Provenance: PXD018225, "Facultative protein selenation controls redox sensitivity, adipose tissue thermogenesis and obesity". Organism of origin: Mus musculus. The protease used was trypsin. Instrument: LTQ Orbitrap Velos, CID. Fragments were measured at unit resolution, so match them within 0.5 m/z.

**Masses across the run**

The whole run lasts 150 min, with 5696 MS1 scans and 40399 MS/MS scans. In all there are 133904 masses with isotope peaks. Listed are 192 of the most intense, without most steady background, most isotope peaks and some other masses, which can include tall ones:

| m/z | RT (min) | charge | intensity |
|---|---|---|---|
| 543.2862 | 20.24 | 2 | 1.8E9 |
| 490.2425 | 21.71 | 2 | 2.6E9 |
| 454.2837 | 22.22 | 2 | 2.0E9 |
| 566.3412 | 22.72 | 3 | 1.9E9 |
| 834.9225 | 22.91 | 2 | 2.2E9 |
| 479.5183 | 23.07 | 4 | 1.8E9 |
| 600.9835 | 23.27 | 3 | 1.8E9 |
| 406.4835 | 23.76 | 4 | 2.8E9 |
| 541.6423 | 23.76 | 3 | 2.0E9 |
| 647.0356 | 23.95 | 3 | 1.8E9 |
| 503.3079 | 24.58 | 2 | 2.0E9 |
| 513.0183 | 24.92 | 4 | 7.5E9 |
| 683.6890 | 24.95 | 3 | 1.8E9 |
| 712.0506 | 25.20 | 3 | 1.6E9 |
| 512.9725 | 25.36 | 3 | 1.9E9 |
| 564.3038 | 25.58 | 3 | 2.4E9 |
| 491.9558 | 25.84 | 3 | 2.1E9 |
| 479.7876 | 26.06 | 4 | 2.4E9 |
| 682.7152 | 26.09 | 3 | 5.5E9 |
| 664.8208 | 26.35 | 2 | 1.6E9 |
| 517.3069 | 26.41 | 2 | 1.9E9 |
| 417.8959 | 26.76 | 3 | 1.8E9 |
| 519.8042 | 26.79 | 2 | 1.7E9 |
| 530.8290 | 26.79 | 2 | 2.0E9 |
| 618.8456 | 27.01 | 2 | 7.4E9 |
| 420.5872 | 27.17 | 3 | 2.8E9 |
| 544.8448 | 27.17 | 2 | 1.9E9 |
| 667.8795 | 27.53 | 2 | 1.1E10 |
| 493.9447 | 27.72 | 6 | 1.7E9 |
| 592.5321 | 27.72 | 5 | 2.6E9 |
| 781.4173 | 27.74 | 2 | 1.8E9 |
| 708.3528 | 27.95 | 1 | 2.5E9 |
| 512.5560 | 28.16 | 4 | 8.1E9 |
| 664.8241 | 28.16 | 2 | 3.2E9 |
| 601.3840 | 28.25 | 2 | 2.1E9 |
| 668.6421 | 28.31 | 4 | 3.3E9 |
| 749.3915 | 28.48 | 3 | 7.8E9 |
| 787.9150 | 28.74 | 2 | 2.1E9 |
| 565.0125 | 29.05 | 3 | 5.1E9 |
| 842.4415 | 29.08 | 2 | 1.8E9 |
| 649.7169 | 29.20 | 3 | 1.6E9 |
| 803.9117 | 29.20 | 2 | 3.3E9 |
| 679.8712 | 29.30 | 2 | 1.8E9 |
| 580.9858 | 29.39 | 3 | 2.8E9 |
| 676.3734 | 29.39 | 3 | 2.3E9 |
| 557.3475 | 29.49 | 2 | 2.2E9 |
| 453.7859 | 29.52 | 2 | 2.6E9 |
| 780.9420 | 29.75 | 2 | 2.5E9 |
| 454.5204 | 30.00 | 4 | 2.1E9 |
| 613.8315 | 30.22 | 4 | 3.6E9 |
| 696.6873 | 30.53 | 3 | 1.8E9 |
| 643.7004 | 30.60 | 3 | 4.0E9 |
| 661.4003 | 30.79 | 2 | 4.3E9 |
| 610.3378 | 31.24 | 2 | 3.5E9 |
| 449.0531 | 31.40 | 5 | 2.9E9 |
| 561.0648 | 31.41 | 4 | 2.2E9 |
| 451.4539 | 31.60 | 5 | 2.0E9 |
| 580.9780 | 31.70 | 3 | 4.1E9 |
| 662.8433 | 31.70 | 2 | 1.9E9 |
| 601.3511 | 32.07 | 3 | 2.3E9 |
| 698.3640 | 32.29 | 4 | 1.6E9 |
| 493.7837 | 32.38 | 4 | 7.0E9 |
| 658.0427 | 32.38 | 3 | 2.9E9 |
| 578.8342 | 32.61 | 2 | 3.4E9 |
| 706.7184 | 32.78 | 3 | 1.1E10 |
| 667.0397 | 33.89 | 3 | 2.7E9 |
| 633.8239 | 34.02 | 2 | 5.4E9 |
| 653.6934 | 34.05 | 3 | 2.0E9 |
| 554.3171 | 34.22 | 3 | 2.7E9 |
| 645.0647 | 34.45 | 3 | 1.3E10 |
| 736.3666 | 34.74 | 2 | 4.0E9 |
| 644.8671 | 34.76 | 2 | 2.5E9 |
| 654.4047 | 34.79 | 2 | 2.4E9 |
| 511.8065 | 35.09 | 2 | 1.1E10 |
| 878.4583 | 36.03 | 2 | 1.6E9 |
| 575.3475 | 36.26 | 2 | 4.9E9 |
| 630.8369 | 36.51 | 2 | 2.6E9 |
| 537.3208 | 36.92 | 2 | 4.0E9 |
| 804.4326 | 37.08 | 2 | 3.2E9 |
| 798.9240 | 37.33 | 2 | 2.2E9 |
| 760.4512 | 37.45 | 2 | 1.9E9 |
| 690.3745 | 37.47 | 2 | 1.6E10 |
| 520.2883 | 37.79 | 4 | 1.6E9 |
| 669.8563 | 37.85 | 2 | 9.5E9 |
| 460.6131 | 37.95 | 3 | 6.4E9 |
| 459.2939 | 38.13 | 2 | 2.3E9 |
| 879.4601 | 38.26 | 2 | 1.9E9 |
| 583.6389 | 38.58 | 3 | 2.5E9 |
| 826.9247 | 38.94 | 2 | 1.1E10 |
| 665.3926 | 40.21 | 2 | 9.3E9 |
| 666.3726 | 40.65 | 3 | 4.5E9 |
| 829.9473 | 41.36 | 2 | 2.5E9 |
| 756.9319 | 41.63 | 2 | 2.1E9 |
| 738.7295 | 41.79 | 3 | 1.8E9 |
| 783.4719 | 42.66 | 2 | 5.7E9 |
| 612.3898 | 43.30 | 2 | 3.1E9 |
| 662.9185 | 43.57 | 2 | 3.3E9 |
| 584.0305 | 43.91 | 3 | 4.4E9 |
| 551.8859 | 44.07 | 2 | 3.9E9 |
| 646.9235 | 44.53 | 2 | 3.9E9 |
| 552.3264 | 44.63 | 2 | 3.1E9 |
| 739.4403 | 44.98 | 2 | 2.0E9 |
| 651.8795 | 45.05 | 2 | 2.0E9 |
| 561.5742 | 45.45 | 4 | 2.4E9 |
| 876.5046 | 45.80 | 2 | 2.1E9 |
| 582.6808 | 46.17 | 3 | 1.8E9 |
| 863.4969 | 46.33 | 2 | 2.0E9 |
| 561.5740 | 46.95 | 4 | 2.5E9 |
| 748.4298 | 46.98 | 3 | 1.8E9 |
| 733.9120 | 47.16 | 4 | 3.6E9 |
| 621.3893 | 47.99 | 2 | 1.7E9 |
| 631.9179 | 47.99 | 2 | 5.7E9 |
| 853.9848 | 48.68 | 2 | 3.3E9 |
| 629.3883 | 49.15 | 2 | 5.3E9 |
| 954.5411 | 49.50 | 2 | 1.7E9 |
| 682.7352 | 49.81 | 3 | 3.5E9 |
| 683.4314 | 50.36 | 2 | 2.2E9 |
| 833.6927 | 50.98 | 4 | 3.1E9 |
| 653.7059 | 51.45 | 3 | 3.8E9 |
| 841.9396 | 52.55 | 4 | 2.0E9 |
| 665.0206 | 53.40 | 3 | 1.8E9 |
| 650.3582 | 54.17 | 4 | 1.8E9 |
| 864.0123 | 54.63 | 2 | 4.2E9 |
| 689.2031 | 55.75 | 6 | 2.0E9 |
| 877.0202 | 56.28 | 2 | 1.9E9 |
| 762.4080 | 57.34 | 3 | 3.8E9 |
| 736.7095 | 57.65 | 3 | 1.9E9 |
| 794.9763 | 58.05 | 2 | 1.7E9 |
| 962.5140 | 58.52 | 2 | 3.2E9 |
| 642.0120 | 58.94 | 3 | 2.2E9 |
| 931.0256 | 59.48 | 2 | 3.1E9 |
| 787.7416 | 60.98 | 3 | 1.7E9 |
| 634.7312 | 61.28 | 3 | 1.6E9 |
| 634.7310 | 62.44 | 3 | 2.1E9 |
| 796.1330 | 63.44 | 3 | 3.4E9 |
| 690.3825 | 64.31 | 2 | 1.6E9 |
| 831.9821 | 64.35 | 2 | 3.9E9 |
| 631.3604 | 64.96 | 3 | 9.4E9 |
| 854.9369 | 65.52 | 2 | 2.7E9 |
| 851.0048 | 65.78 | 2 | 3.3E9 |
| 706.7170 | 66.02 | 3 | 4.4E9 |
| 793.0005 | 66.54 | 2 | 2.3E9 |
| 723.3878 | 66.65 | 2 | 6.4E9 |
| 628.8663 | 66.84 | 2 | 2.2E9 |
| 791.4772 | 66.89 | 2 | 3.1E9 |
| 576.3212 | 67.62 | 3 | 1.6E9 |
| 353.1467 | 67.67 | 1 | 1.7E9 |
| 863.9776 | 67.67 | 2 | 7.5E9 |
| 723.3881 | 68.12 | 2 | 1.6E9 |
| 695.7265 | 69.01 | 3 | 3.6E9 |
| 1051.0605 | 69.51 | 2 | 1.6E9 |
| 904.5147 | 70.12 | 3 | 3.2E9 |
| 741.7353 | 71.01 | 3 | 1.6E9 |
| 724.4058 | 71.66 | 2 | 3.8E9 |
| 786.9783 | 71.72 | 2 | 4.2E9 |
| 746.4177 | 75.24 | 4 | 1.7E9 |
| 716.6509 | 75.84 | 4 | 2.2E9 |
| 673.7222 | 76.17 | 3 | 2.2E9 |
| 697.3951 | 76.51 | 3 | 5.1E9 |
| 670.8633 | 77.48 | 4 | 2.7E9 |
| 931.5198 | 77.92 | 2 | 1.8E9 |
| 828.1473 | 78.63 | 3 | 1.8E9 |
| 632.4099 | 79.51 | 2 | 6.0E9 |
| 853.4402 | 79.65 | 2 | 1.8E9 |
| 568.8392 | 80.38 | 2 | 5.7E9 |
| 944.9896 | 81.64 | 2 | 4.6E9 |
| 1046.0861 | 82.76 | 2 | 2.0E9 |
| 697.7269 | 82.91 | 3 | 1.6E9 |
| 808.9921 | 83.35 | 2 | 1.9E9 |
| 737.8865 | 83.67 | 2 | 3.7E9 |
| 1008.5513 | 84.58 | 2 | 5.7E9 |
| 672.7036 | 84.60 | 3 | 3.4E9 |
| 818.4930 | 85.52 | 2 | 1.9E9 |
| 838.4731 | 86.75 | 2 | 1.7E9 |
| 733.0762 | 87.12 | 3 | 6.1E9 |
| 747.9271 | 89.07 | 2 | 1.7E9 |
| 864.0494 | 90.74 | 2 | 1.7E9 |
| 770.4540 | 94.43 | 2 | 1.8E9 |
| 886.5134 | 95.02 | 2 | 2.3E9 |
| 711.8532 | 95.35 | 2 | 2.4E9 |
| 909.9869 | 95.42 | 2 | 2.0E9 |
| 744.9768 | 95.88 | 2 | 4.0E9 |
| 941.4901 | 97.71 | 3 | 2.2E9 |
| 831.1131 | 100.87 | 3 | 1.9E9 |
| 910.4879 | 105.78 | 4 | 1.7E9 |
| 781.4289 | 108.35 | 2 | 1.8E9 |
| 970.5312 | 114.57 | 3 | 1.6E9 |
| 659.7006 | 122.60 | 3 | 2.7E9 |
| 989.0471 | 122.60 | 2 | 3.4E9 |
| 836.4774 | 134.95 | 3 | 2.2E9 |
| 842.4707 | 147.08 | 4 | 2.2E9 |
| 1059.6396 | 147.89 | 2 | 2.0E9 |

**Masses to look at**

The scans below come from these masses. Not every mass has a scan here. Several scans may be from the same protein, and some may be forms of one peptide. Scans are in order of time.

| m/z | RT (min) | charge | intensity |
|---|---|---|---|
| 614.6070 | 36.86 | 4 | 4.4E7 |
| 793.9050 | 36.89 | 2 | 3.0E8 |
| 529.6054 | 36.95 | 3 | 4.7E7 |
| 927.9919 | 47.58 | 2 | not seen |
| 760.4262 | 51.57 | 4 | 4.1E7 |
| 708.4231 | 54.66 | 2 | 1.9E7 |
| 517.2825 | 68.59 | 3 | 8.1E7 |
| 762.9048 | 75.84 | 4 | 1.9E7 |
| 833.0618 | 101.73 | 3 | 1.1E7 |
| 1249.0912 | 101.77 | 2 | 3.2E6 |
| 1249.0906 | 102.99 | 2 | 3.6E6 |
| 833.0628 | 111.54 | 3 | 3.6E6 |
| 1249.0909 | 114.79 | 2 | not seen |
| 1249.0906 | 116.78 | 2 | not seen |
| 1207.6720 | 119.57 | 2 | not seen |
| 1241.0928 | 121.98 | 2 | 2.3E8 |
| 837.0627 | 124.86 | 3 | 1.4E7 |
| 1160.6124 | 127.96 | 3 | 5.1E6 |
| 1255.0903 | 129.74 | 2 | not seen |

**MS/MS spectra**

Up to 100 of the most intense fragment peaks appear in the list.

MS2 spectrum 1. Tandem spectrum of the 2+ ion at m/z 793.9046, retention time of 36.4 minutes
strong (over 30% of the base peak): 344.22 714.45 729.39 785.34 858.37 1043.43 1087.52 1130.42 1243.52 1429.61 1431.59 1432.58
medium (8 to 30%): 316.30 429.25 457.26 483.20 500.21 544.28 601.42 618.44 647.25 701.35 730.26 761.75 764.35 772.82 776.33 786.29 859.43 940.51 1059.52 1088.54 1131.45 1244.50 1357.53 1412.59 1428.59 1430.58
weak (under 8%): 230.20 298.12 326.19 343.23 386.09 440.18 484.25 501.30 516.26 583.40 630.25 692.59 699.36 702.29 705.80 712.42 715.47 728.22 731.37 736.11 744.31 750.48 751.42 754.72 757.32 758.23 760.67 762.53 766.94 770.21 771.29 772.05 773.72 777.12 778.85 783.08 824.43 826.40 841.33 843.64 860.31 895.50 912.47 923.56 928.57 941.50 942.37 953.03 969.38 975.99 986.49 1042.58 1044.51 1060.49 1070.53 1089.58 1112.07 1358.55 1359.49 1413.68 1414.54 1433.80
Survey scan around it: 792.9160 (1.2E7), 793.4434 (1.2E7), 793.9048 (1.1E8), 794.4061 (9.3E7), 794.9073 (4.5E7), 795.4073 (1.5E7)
Assignments: 500.21 is y3 +PC[+125.0477]R, 647.25 is y4 +F, 858.37 is y6 +PN, 986.49 is y7 +Q, 1043.43 is y8 +G, 1130.42 is y9 +S, 1243.52 is y10 +L, 344.22 is b1 +[+229.1629]-N, 457.26 is b2 +L, 544.28 is b3 +S, 601.42 is b4 +G, 729.39 is b5 +Q, 826.40 is b6 +P, 940.51 is b7 +N, 1087.52 is b8 +F, 1412.59 is b10 +PC[+125.0477], 386.09 is y2-NH3, 483.20 is y3-NH3, 630.25 is y4-NH3, 744.31 is y5-NH3, 841.33 is y6-NH3, 969.38 is y7-NH3, 440.18 is b2-NH3, 583.40 is b4-H2O, 712.42 is b5-NH3, 1070.53 is b8-NH3, 316.30 is a1, 429.25 is a2, 516.26 is a3, 701.35 is a5, 912.47 is a7, 1059.52 is a8, 785.34 is prec-H2O(2+), 484.25 is y3-NH3 13C, 501.30 is y3 13C, 730.26 is b5 13C, 859.43 is y6 13C, 941.50 is b7 13C, 1044.51 is y8 13C, 1088.54 is b8 13C, 1131.45 is y9 13C, 1244.50 is y10 13C, 1413.68 is b10 13C
Assignment: [+229.1629]-NLSGQPNFPC[+125.0477]R (prob. 0.99)
Protein: Transmembrane 9 superfamily member 3 (Tm9sf3, Q9ET30)

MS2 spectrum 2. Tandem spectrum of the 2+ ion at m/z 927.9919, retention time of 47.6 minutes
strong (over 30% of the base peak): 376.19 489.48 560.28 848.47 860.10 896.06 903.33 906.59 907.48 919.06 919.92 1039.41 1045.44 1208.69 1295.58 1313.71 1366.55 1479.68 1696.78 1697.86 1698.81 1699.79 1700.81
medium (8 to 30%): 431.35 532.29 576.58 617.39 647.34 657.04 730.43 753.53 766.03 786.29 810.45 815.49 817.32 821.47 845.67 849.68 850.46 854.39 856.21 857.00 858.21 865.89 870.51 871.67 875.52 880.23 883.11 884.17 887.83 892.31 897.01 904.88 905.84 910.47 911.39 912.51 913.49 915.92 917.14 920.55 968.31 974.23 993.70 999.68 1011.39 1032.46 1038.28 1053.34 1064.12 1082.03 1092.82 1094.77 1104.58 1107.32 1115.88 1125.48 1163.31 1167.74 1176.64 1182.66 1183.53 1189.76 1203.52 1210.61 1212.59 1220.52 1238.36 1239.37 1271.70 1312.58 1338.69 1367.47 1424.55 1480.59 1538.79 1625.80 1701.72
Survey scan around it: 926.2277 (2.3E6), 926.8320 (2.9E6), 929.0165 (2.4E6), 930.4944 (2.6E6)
Assignments: 376.19 is y1 +K[+229.1629], 489.48 is y2 +I, 617.39 is y3 +Q, 730.43 is y4 +L, 817.32 is y5 +S, 1045.44 is y6 +C[+125.0477], 1208.69 is y7 +Y, 1295.58 is y8 +S, 1424.55 is y9 +E, 1538.79 is y10 +N, 431.35 is b2 +[+229.1629]-SN, 560.28 is b3 +E, 647.34 is b4 +S, 810.45 is b5 +Y, 1038.28 is b6 +C[+125.0477], 1125.48 is b7 +S, 1238.36 is b8 +L, 1366.55 is b9 +Q, 1479.68 is b10 +I, 1107.32 is b7-H2O, 1220.52 is b8-H2O, 532.29 is a3, 919.06 is prec-H2O(2+), 1239.37 is b8 13C, 1367.47 is b9 13C, 1480.59 is b10 13C
Assignment: [+229.1629]-SNESYC[+125.0477]SLQIK[+229.1629] (prob. 0.99)
Protein: Cap-specific mRNA (nucleoside-2'-O-)-methyltransferase 1 (Cmtr1, Q9DBC3)

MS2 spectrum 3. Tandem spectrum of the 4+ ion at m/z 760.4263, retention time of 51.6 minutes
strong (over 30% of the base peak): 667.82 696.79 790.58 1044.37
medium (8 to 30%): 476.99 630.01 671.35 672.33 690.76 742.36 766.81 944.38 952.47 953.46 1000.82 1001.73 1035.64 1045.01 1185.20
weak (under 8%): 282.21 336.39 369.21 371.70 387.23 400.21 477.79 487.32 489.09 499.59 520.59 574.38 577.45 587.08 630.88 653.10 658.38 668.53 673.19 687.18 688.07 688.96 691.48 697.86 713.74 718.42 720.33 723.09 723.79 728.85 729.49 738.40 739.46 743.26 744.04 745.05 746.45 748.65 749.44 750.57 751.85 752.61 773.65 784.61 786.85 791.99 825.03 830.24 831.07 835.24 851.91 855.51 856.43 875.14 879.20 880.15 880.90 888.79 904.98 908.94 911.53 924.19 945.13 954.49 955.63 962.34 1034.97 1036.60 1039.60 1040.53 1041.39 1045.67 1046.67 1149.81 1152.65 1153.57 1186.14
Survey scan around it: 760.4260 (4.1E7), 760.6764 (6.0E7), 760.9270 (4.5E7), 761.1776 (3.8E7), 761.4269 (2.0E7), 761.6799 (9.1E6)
Assignments: 671.35 is y6, 742.36 is y7 +A, 855.51 is y8 +L, 952.47 is y9 +P, 476.99 is y9(2+), 1039.60 is y10 +S, 944.38 is b13(2+), 630.01 is b13(3+), 1000.82 is b14(2+) +L, 667.82 is b14(3+), 1044.37 is b15(2+) +S, 696.79 is b15(3+), 766.81 is b17(3+) +PL, 790.58 is b18(3+) +A, 672.33 is y6 13C, 743.26 is y7 13C, 856.43 is y8 13C
Assignment: [+229.1629]-K[+229.1629]ADGPRPSLDYVELSPLAPSSPQR (prob. 0.99)
Protein: TRIO and F-actin-binding protein (Triobp, Q99KW3)

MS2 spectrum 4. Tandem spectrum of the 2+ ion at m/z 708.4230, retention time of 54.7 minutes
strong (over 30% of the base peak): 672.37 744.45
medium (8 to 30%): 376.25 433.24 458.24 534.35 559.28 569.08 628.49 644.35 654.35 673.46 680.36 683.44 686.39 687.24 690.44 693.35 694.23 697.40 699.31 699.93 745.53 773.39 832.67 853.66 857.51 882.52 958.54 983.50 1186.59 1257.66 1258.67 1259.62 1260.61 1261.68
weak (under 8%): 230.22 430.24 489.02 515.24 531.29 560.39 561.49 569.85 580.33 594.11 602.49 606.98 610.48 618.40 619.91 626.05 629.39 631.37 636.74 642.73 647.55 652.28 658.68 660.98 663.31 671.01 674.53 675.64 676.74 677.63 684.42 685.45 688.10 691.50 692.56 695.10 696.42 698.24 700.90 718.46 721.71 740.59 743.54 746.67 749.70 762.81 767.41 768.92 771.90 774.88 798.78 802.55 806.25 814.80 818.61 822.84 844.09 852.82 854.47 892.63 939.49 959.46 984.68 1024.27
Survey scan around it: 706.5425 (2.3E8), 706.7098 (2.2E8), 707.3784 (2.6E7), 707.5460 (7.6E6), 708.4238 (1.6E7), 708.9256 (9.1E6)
Assignments: 376.25 is y1 +K[+229.1629], 433.24 is y2 +G, 534.35 is y3 +T, 744.45 is y5 +PL, 857.51 is y6 +L, 958.54 is y7 +T, 458.24 is b1 +[+229.1629]-C[+125.0477], 559.28 is b2 +T, 672.37 is b3 +L, 882.52 is b5 +PL, 983.50 is b6 +T, 654.35 is b3-H2O, 430.24 is a1, 531.29 is a2, 644.35 is a3, 699.31 is prec-H2O(2+), 560.39 is b2 13C, 673.46 is b3 13C, 745.53 is y5 13C, 959.46 is y7 13C, 984.68 is b6 13C
Assignment: [+229.1629]-C[+125.0477]TLPLTGK[+229.1629] (prob. 0.99)
Protein: Succinyl-CoA:3-ketoacid coenzyme A transferase 1, mitochondrial (Oxct1, Q9D0K2)

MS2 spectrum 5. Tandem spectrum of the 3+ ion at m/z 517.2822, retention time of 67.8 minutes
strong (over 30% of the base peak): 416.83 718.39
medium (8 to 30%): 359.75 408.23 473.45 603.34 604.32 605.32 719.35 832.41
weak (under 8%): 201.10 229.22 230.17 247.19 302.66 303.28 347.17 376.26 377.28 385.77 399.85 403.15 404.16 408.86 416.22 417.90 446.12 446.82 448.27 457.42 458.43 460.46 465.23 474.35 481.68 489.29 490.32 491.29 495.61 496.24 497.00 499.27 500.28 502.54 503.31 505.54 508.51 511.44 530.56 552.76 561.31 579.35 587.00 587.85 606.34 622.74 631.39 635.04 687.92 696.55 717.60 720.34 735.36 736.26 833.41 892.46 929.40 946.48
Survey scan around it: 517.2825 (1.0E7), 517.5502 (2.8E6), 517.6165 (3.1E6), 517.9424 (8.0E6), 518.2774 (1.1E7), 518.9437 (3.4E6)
Assignments: 376.26 is y1 +K[+229.1629], 604.32 is y2 +C[+125.0477], 302.66 is y2(2+), 735.36 is y3 +M, 832.41 is y4 +P, 416.83 is y4(2+), 473.45 is y5(2+) +L, 605.32 is b3 +[+229.1629]-NFN, 718.39 is b4 +L, 359.75 is b4(2+), 408.23 is b5(2+) +P, 946.48 is b6 +M, 587.85 is b7(2+) +C[+125.0477], 377.28 is y1 13C, 606.34 is b3 13C, 719.35 is b4 13C, 736.26 is y3 13C, 833.41 is y4 13C
Assignment: [+229.1629]-NFNLPMC[+125.0477]K[+229.1629] (prob. 0.99)
Protein: Succinyl-CoA:3-ketoacid coenzyme A transferase 1, mitochondrial (Oxct1, Q9D0K2)

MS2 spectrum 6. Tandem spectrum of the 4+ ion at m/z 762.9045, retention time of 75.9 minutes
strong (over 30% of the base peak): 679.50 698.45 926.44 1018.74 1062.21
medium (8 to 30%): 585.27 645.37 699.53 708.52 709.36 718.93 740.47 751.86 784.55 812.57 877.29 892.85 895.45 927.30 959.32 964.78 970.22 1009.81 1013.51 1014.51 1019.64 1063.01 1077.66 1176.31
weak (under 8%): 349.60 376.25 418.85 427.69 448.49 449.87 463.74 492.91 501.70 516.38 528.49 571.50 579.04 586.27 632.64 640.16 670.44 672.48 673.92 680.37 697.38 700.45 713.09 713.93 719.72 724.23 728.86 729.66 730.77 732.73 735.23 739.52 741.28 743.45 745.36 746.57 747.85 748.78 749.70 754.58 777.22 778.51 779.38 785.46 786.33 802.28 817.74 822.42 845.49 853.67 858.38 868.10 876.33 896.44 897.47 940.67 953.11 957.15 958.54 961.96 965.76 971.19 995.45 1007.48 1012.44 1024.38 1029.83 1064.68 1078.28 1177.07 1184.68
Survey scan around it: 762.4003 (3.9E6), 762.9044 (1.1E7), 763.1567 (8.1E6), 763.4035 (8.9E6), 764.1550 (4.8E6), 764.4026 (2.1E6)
Assignments: 645.37 is y5, 895.45 is y7 +HL, 812.57 is y11(2+), 970.22 is y14(2+) +SVE, 1018.74 is y15(2+) +P, 679.50 is y15(3+), 1062.21 is y16(2+) +S, 708.52 is y16(3+), 1176.31 is y17(2+) +C[+125.0477], 784.55 is y17(3+), 585.27 is b5, 698.45 is b6 +L, 1013.51 is b8 +C[+125.0477]S, 1077.66 is b16(2+), 740.47 is y6-H2O, 1007.48 is y8-NH3, 995.45 is b8-H2O, 877.29 is y12(2+) or b20-H2O(3+), 926.44 is b7 or y13(2+), 586.27 is b5 13C, 699.53 is b6 13C, 741.28 is y6-H2O 13C, 896.44 is y7 13C, 1014.51 is b8 13C
Assignment: [+229.1629]-GSPGGLC[+125.0477]SPSVEEK[+229.1629]LEHLENQVR (prob. 0.99)
Protein: BRI3-binding protein (Bri3bp, Q8BXV2)

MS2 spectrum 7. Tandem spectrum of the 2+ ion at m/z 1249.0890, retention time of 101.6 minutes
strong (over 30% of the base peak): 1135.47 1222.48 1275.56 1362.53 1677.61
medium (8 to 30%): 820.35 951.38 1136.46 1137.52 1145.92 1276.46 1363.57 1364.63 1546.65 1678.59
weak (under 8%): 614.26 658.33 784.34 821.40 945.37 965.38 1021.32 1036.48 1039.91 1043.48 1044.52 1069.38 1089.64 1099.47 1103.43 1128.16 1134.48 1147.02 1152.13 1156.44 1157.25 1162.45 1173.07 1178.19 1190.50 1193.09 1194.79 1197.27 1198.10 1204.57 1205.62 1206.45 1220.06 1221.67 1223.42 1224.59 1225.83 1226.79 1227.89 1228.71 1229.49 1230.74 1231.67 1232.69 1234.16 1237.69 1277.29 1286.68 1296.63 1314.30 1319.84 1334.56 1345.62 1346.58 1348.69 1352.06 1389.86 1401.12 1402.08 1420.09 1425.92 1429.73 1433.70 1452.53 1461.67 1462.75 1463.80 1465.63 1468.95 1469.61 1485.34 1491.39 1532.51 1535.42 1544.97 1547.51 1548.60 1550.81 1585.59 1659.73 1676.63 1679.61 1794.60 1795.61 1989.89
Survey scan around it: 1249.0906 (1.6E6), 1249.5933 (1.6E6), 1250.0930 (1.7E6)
Assignments: 820.35 is y7, 951.38 is y8 +M, 1275.56 is y11 +PNL, 1362.53 is y12 +S, 1461.67 is y13 +V, 965.38 is b6, 1036.48 is b7 +A, 1135.47 is b8 +V, 1222.48 is b9 +S, 1546.65 is b12 +PNL, 1677.61 is b13 +M, 1345.62 is y12-NH3, 1204.57 is b9-H2O, 1659.73 is b13-H2O, 821.40 is y7 13C, 1136.46 is b8 13C, 1205.62 is b9-H2O 13C, 1223.42 is b9 13C, 1276.46 is y11 13C, 1346.58 is y12-NH3 13C, 1363.57 is y12 13C, 1462.75 is y13 13C, 1547.51 is b12 13C, 1678.59 is b13 13C
Assignment: [+229.1629]-STGC[+125.0477]DFAVSPNLMPM[+15.9949]QQIST (prob. 0.99)
Protein: Succinyl-CoA:3-ketoacid coenzyme A transferase 1, mitochondrial (Oxct1, Q9D0K2)

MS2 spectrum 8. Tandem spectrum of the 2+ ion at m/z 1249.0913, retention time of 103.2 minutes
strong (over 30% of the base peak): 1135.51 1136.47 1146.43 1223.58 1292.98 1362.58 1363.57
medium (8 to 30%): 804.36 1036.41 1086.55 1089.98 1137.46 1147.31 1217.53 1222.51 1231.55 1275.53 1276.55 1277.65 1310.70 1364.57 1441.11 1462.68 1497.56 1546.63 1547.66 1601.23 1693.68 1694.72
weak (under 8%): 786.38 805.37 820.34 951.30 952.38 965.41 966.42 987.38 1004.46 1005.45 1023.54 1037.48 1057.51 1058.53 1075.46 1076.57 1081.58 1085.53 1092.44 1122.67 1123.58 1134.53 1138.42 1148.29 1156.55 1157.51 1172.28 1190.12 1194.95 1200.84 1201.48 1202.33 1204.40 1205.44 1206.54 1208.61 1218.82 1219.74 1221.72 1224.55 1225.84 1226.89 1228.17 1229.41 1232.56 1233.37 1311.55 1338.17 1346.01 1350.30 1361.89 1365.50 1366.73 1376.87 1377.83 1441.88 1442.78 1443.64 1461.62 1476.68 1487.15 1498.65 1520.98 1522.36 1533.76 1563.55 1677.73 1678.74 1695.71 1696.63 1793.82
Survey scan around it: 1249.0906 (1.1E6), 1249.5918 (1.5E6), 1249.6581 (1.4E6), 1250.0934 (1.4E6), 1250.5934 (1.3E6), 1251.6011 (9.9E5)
The same precursor as scan 7, but 2 min later. A modification may sit on another residue here, which would move the fragments between the two sites. Shared peaks include scan 7's b7, b8, b9, b12, y8, y11, y12 and y13.
Assignments: 804.36 is y7, 951.30 is y8 +M[+15.9949], 1275.53 is y11 +PNL, 1362.58 is y12 +S, 1461.62 is y13 +V, 965.41 is b6, 1036.41 is b7 +A, 1135.51 is b8 +V, 1222.51 is b9 +S, 1546.63 is b12 +PNL, 1693.68 is b13 +M[+15.9949], 786.38 is y7-H2O, 1443.64 is y13-H2O, 1204.40 is b9-H2O, 805.37 is y7 13C, 952.38 is y8 13C, 1037.48 is b7 13C, 1136.47 is b8 13C
Assignment: [+229.1629]-STGC[+125.0477]DFAVSPNLM[+15.9949]PMQQIST (prob. 0.85)
Protein: Succinyl-CoA:3-ketoacid coenzyme A transferase 1, mitochondrial (Oxct1, Q9D0K2)

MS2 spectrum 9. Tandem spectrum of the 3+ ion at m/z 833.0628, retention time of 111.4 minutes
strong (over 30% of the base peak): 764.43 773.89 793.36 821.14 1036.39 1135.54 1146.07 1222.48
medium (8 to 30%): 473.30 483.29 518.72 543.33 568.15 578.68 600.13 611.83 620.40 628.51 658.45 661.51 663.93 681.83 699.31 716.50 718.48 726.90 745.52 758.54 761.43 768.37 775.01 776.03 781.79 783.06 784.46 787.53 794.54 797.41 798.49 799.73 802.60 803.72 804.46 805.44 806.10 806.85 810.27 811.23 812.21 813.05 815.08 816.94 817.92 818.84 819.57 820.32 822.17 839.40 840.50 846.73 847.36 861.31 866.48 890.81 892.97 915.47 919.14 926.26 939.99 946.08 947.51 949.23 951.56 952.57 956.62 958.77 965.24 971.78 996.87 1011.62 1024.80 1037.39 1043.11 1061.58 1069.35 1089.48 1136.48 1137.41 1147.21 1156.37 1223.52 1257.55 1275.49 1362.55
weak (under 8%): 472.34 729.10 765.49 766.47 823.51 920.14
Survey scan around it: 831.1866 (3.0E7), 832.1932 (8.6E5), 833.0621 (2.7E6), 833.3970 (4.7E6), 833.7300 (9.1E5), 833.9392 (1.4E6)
Same neutral mass as scan 8, at another charge, but 8 min later. Shared peaks include that scan's b7, b8, b9, y7, y8, y11 and y12.
Assignments: 804.46 is y7, 951.56 is y8 +M[+15.9949], 1275.49 is y11 +PNL, 1362.55 is y12 +S, 1036.39 is b7, 1135.54 is b8 +V, 1222.48 is b9 +S, 773.89 is b12(2+) +PNL, 847.36 is b13(2+) +M[+15.9949], 1089.48 is b17(2+), 1146.07 is b18(2+) +I, 805.44 is y7 13C, 952.57 is y8 13C, 1037.39 is b7 13C, 1136.48 is b8 13C, 1223.52 is b9 13C
Assignment: [+229.1629]-STGC[+125.0477]DFAVSPNLM[+15.9949]PMQQIST (prob. 0.55); [+229.1629]-STGC[+125.0477]DFAVSPNLMPM[+15.9949]QQIST (prob. 0.30)
Protein: Succinyl-CoA:3-ketoacid coenzyme A transferase 1, mitochondrial (Oxct1, Q9D0K2)

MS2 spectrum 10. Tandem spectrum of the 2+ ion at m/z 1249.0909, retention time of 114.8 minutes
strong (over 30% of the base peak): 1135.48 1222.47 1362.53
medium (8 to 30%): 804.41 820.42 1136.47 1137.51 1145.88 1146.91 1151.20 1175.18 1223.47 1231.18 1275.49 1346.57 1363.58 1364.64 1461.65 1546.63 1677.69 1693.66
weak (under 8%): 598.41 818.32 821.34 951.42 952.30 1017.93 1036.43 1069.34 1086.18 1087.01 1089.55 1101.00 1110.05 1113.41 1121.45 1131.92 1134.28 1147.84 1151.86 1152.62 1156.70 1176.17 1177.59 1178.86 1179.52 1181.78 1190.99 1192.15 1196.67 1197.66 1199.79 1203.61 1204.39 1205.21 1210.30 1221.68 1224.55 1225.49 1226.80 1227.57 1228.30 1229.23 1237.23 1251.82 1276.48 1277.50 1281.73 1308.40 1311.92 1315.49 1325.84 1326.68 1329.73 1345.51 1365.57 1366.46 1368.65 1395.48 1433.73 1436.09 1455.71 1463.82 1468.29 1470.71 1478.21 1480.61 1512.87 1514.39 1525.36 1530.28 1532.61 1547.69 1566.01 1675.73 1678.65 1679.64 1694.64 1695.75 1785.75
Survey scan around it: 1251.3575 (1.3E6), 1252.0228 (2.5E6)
Same precursor as scan 8, but 12 min later. The peaks in common include scan 8's b9, b12, b13, y7, y8, y11, y12 and y13.
Assignments: 804.41 is y7, 951.42 is y8 +M[+15.9949], 1275.49 is y11 +PNL, 1362.53 is y12 +S, 1461.65 is y13 +V, 1532.61 is y14 +A, 818.32 is b5, 1036.43 is b7 +FA, 1135.48 is b8 +V, 1222.47 is b9 +S, 1433.73 is b11 +PN, 1546.63 is b12 +L, 1693.66 is b13 +M[+15.9949], 1345.51 is y12-NH3, 1204.39 is b9-H2O, 1675.73 is b13-H2O, 952.30 is y8 13C, 1136.47 is b8 13C, 1205.21 is b9-H2O 13C, 1223.47 is b9 13C, 1276.48 is y11 13C, 1363.58 is y12 13C, 1547.69 is b12 13C, 1694.64 is b13 13C
Assignment: [+229.1629]-STGC[+125.0477]DFAVSPNLM[+15.9949]PMQQIST (prob. 0.60); [+229.1629]-STGC[+125.0477]DFAVSPNLMPM[+15.9949]QQIST (prob. 0.30)
Protein: Succinyl-CoA:3-ketoacid coenzyme A transferase 1, mitochondrial (Oxct1, Q9D0K2)

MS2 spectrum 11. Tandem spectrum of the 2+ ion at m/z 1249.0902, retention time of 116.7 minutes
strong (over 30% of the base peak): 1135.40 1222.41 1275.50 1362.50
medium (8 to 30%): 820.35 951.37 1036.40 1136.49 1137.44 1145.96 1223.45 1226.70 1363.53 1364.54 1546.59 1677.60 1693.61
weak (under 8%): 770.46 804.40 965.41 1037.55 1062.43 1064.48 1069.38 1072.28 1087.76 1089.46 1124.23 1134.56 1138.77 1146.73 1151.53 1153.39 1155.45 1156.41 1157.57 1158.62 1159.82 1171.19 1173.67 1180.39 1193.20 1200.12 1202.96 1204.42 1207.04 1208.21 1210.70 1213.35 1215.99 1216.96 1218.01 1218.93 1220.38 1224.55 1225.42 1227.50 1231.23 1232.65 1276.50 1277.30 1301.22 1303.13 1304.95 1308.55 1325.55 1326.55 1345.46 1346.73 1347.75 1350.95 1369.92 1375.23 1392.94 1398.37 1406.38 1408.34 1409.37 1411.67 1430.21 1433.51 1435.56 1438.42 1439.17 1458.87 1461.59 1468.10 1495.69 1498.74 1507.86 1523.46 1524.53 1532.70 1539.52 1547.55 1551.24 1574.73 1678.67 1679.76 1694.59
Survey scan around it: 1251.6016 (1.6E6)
Assignments: 820.35 is y7, 951.37 is y8 +M, 1064.48 is y9 +L, 1275.50 is y11 +PN, 1362.50 is y12 +S, 1461.59 is y13 +V, 1532.70 is y14 +A, 965.41 is b6, 1036.40 is b7 +A, 1135.40 is b8 +V, 1222.41 is b9 +S, 1433.51 is b11 +PN, 1546.59 is b12 +L, 1677.60 is b13 +M, 1345.46 is y12-NH3, 1204.42 is b9-H2O, 1037.55 is b7 13C, 1136.49 is b8 13C, 1223.45 is b9 13C, 1276.50 is y11 13C, 1363.53 is y12 13C, 1547.55 is b12 13C, 1678.67 is b13 13C
Assignment: [+229.1629]-STGC[+125.0477]DFAVSPNLMPM[+15.9949]QQIST (prob. 0.45); [+229.1629]-STGC[+125.0477]DFAVSPNLM[+15.9949]PMQQIST (prob. 0.40)
Protein: Succinyl-CoA:3-ketoacid coenzyme A transferase 1, mitochondrial (Oxct1, Q9D0K2)

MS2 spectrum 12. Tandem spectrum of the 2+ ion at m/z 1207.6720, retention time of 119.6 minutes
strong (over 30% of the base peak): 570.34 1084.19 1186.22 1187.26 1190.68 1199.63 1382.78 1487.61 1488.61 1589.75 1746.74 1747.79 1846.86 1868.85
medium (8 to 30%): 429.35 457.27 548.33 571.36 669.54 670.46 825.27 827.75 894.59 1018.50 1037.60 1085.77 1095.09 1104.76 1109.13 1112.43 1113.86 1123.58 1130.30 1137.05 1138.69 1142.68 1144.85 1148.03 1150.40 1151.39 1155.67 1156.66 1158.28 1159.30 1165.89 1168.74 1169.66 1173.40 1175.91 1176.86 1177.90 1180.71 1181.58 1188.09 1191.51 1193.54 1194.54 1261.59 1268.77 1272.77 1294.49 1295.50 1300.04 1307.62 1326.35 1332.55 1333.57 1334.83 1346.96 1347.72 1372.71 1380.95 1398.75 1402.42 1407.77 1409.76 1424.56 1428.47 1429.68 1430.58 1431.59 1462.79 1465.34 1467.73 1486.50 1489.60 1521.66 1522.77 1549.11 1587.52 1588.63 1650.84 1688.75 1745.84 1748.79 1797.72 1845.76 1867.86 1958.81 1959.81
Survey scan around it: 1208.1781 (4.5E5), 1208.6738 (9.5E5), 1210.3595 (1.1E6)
Assignments: 548.33 is y5, 1332.55 is y12, 1688.75 is y16, 1745.84 is y17 +G, 457.27 is b2 +[+229.1629]-NI, 570.34 is b3 +L, 669.54 is b4 +V, 429.35 is a2, 1199.63 is prec-NH3(2+), 571.36 is b3 13C, 1333.57 is y12 13C
Assignment: [+229.1629]-NILVGTTGPIMAQLLDSNTAR (prob. 0.90)
Protein: Ubiquitin-associated protein 1 (Ubap1, Q8BH48)

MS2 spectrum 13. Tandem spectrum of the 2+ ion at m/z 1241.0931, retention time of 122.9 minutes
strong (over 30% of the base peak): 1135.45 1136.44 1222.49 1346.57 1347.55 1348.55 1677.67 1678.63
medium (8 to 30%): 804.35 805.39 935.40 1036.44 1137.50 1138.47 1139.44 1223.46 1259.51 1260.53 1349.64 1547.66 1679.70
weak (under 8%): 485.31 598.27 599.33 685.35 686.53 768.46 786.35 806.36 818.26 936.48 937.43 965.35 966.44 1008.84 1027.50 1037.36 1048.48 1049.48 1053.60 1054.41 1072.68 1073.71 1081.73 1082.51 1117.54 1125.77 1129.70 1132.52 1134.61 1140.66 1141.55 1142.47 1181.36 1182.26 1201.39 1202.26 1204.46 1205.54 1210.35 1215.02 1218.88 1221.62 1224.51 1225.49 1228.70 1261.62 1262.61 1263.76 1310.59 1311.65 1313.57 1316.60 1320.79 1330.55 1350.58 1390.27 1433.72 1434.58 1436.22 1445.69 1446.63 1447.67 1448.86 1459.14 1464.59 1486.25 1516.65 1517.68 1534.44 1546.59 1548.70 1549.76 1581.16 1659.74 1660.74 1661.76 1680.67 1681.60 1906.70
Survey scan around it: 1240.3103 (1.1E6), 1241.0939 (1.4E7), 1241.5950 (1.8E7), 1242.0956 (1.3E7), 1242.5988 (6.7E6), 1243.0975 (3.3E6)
Compared with scan 7, the neutral mass is about 15.99 Da lighter. Recurring here: scan 7's b6, b7, b8, b9, b12 and b13. Moved by the same mass: that scan's y7 to 804.35, y8 to 935.40, y11 to 1259.51, y12 to 1346.57, y13 to 1445.69.
Assignments: 804.35 is y7, 935.40 is y8 +M, 1048.48 is y9 +L, 1259.51 is y11 +PN, 1346.57 is y12 +S, 1445.69 is y13 +V, 1516.65 is y14 +A, 965.35 is b6, 1036.44 is b7 +A, 1135.45 is b8 +V, 1222.49 is b9 +S, 1433.72 is b11 +PN, 1546.59 is b12 +L, 1677.67 is b13 +M, 1204.46 is b9-H2O, 805.39 is y7 13C, 936.48 is y8 13C, 966.44 is b6 13C, 1037.36 is b7 13C, 1049.48 is y9 13C, 1136.44 is b8 13C, 1205.54 is b9-H2O 13C, 1223.46 is b9 13C, 1434.58 is b11 13C, 1446.63 is y13 13C
Assignment: [+229.1629]-STGC[+125.0477]DFAVSPNLMPMQQIST (prob. 0.90)
Protein: Succinyl-CoA:3-ketoacid coenzyme A transferase 1, mitochondrial (Oxct1, Q9D0K2)

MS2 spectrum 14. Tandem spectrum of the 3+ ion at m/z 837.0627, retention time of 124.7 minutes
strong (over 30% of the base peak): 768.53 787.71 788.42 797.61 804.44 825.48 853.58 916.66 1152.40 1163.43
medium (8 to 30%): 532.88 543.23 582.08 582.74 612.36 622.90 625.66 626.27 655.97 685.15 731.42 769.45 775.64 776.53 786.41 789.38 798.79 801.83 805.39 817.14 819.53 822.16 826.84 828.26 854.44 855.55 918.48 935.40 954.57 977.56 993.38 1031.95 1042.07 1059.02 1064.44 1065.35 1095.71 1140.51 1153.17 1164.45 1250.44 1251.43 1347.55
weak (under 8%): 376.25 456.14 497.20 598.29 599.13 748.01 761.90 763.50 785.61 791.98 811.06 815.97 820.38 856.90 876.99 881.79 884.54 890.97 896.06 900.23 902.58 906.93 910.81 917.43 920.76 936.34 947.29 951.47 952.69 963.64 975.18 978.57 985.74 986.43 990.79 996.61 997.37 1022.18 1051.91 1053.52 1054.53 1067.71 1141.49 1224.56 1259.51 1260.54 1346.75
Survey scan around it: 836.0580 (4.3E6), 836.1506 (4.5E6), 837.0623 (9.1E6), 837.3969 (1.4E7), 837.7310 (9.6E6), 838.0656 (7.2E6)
Assignments: 804.44 is y7, 935.40 is y8 +M, 1259.51 is y11 +PNL, 1346.75 is y12 +S, 993.38 is b6, 1064.44 is b7 +A, 1163.43 is b8 +V, 1250.44 is b9 +S, 1347.55 is b10 +P, 787.71 is b12(2+) +NL, 853.58 is b13(2+) +M, 1031.95 is b16(2+) +PMQ, 1095.71 is b17(2+) +Q, 1152.40 is b18(2+) +I, 786.41 is y7-H2O, 828.26 is b5-H2O, 731.42 is b11(2+) or b4, 805.39 is y7 13C, 936.34 is y8 13C, 1065.35 is b7 13C, 1164.45 is b8 13C, 1251.43 is b9 13C, 1260.54 is y11 13C
Assignment: [+229.1629]-S[+27.9949]TGC[+125.0477]DFAVSPNLMPMQQIST (prob. 0.25); [+229.1629]-ST[+27.9949]GC[+125.0477]DFAVSPNLMPMQQIST (prob. 0.15)
Protein: Succinyl-CoA:3-ketoacid coenzyme A transferase 1, mitochondrial (Oxct1, Q9D0K2), if the peptide is right

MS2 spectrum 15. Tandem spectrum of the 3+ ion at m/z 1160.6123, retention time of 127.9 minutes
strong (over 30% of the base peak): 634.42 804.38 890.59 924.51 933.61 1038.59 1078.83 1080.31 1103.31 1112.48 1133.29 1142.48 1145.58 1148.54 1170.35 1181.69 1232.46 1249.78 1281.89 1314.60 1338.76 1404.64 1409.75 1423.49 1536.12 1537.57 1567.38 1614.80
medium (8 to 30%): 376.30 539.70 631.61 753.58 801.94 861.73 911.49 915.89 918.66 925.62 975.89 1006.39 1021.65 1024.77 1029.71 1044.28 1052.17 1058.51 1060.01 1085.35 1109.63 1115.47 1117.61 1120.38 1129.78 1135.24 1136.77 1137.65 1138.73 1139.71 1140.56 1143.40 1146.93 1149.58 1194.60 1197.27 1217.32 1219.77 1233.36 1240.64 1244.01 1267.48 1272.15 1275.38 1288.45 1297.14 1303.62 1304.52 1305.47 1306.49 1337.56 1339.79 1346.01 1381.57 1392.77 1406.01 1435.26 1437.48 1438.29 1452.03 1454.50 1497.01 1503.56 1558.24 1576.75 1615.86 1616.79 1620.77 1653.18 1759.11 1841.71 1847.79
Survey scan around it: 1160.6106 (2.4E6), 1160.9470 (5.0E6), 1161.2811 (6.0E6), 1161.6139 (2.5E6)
Assignments: 376.30 is y1 +K[+229.1629], 634.42 is y4 +GNS, 804.38 is y6 +GL, 1145.58 is y8 +C[+125.0477]I, 1232.46 is y9 +S, 1303.62 is y10 +A, 1404.64 is y11 +T, 1614.80 is y13 +PI, 1109.63 is y19(2+), 1576.75 is y26(2+), 753.58 is b5, 1620.77 is b11, 933.61 is b14(2+) +TGS, 1038.59 is b16(2+) +PI, 1281.89 is b20(2+), 1338.76 is b21(2+) +I, 1423.49 is b23(2+) +GL, 1452.03 is b24(2+) +G, 1058.51 is b7-H2O, 924.51 is b14-H2O(2+), 1233.36 is y9 13C, 1304.52 is y10 13C, 1615.86 is y13 13C
Assignment: [+229.1629]-VPVLDHWWQTETGSPITASC[+125.0477]IGLGNSK[+229.1629] (prob. 0.99)
Protein: Acyl-CoA synthetase short-chain family member 3, mitochondrial (Acss3, Q14DH7)

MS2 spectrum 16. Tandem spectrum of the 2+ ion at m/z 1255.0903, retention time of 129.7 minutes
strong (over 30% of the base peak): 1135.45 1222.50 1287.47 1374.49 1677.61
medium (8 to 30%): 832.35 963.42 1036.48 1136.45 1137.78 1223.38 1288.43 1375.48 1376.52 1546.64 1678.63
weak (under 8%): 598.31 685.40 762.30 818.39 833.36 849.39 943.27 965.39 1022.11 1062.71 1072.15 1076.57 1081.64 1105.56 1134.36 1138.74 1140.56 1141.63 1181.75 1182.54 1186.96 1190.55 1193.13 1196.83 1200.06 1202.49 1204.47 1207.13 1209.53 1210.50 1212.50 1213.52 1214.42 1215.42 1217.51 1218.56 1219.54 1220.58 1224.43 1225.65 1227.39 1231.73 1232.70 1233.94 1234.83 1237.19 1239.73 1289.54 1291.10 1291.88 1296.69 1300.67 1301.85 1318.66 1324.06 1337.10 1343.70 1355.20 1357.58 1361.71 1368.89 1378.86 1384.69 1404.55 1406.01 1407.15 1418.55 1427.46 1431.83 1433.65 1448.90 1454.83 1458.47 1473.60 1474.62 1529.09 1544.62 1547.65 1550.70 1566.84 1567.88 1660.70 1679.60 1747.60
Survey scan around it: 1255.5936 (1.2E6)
Assignments: 832.35 is y7, 963.42 is y8 +M, 1076.57 is y9 +L, 1190.55 is y10 +N, 1287.47 is y11 +P, 1374.49 is y12 +S, 1473.60 is y13 +V, 1544.62 is y14 +A, 818.39 is b5, 965.39 is b6 +F, 1036.48 is b7 +A, 1135.45 is b8 +V, 1222.50 is b9 +S, 1433.65 is b11 +PN, 1546.64 is b12 +L, 1677.61 is b13 +M, 1357.58 is y12-NH3, 1204.47 is b9-H2O, 1660.70 is b13-NH3, 833.36 is y7 13C, 1136.45 is b8 13C, 1223.38 is b9 13C, 1288.43 is y11 13C, 1375.48 is y12 13C, 1474.62 is y13 13C, 1547.65 is b12 13C, 1678.63 is b13 13C
Assignment: [+229.1629]-STGC[+125.0477]DFAVSPNLMPMQQIST[+27.9949] (prob. 0.25); [+229.1629]-STGC[+125.0477]DFAVSPNLMPMQQIS[+27.9949]T (prob. 0.15)
Protein: Succinyl-CoA:3-ketoacid coenzyme A transferase 1, mitochondrial (Oxct1, Q9D0K2), if the peptide is right

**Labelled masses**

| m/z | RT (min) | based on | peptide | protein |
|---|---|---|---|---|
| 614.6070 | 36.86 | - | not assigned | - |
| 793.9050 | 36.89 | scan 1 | [+229.1629]-NLSGQPNFPC[+125.0477]R | Tm9sf3 |
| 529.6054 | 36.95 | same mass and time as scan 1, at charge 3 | [+229.1629]-NLSGQPNFPC[+125.0477]R | Tm9sf3 |
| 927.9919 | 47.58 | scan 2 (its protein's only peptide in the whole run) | [+229.1629]-SNESYC[+125.0477]SLQIK[+229.1629] | Cmtr1 (rests on one peptide) |
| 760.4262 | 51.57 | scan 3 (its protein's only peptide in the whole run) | [+229.1629]-K[+229.1629]ADGPRPSLDYVELSPLAPSSPQR | Triobp (rests on one peptide) |
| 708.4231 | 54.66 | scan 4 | [+229.1629]-C[+125.0477]TLPLTGK[+229.1629] | Oxct1 |
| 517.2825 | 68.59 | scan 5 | [+229.1629]-NFNLPMC[+125.0477]K[+229.1629] | Oxct1 |
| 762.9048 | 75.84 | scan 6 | [+229.1629]-GSPGGLC[+125.0477]SPSVEEK[+229.1629]LEHLENQVR | Bri3bp |
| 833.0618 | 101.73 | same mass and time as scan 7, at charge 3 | [+229.1629]-STGC[+125.0477]DFAVSPNLMPM[+15.9949]QQIST | Oxct1 |
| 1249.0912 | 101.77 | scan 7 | [+229.1629]-STGC[+125.0477]DFAVSPNLMPM[+15.9949]QQIST | Oxct1 |
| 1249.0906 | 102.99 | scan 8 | [+229.1629]-STGC[+125.0477]DFAVSPNLM[+15.9949]PMQQIST | Oxct1 |
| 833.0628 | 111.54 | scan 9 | [+229.1629]-STGC[+125.0477]DFAVSPNLM[+15.9949]PMQQIST (site uncertain) | Oxct1 |
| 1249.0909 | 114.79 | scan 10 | [+229.1629]-STGC[+125.0477]DFAVSPNLM[+15.9949]PMQQIST (site uncertain) | Oxct1 |
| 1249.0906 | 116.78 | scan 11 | [+229.1629]-STGC[+125.0477]DFAVSPNLMPM[+15.9949]QQIST (site uncertain) | Oxct1 |
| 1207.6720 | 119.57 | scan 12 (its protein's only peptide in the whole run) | [+229.1629]-NILVGTTGPIMAQLLDSNTAR | Ubap1 (rests on one peptide) |
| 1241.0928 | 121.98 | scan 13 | [+229.1629]-STGC[+125.0477]DFAVSPNLMPMQQIST | Oxct1 |
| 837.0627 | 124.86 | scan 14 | [+229.1629]-S[+27.9949]TGC[+125.0477]DFAVSPNLMPMQQIST (only a guess) | Oxct1, if the peptide is right |
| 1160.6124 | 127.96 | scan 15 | [+229.1629]-VPVLDHWWQTETGSPITASC[+125.0477]IGLGNSK[+229.1629] | Acss3 |
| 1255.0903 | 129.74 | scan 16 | [+229.1629]-STGC[+125.0477]DFAVSPNLMPMQQIST[+27.9949] (only a guess) | Oxct1, if the peptide is right |

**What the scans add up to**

- Scans 4, 5, 7, 8, 9, 10, 11 and 13: 3 peptides of Succinyl-CoA:3-ketoacid coenzyme A transferase 1, mitochondrial (Oxct1, Q9D0K2). These scans cover residues 229-236, 456-463 and 501-520 of its 520 residues. Scans 14 and 16 may belong here too.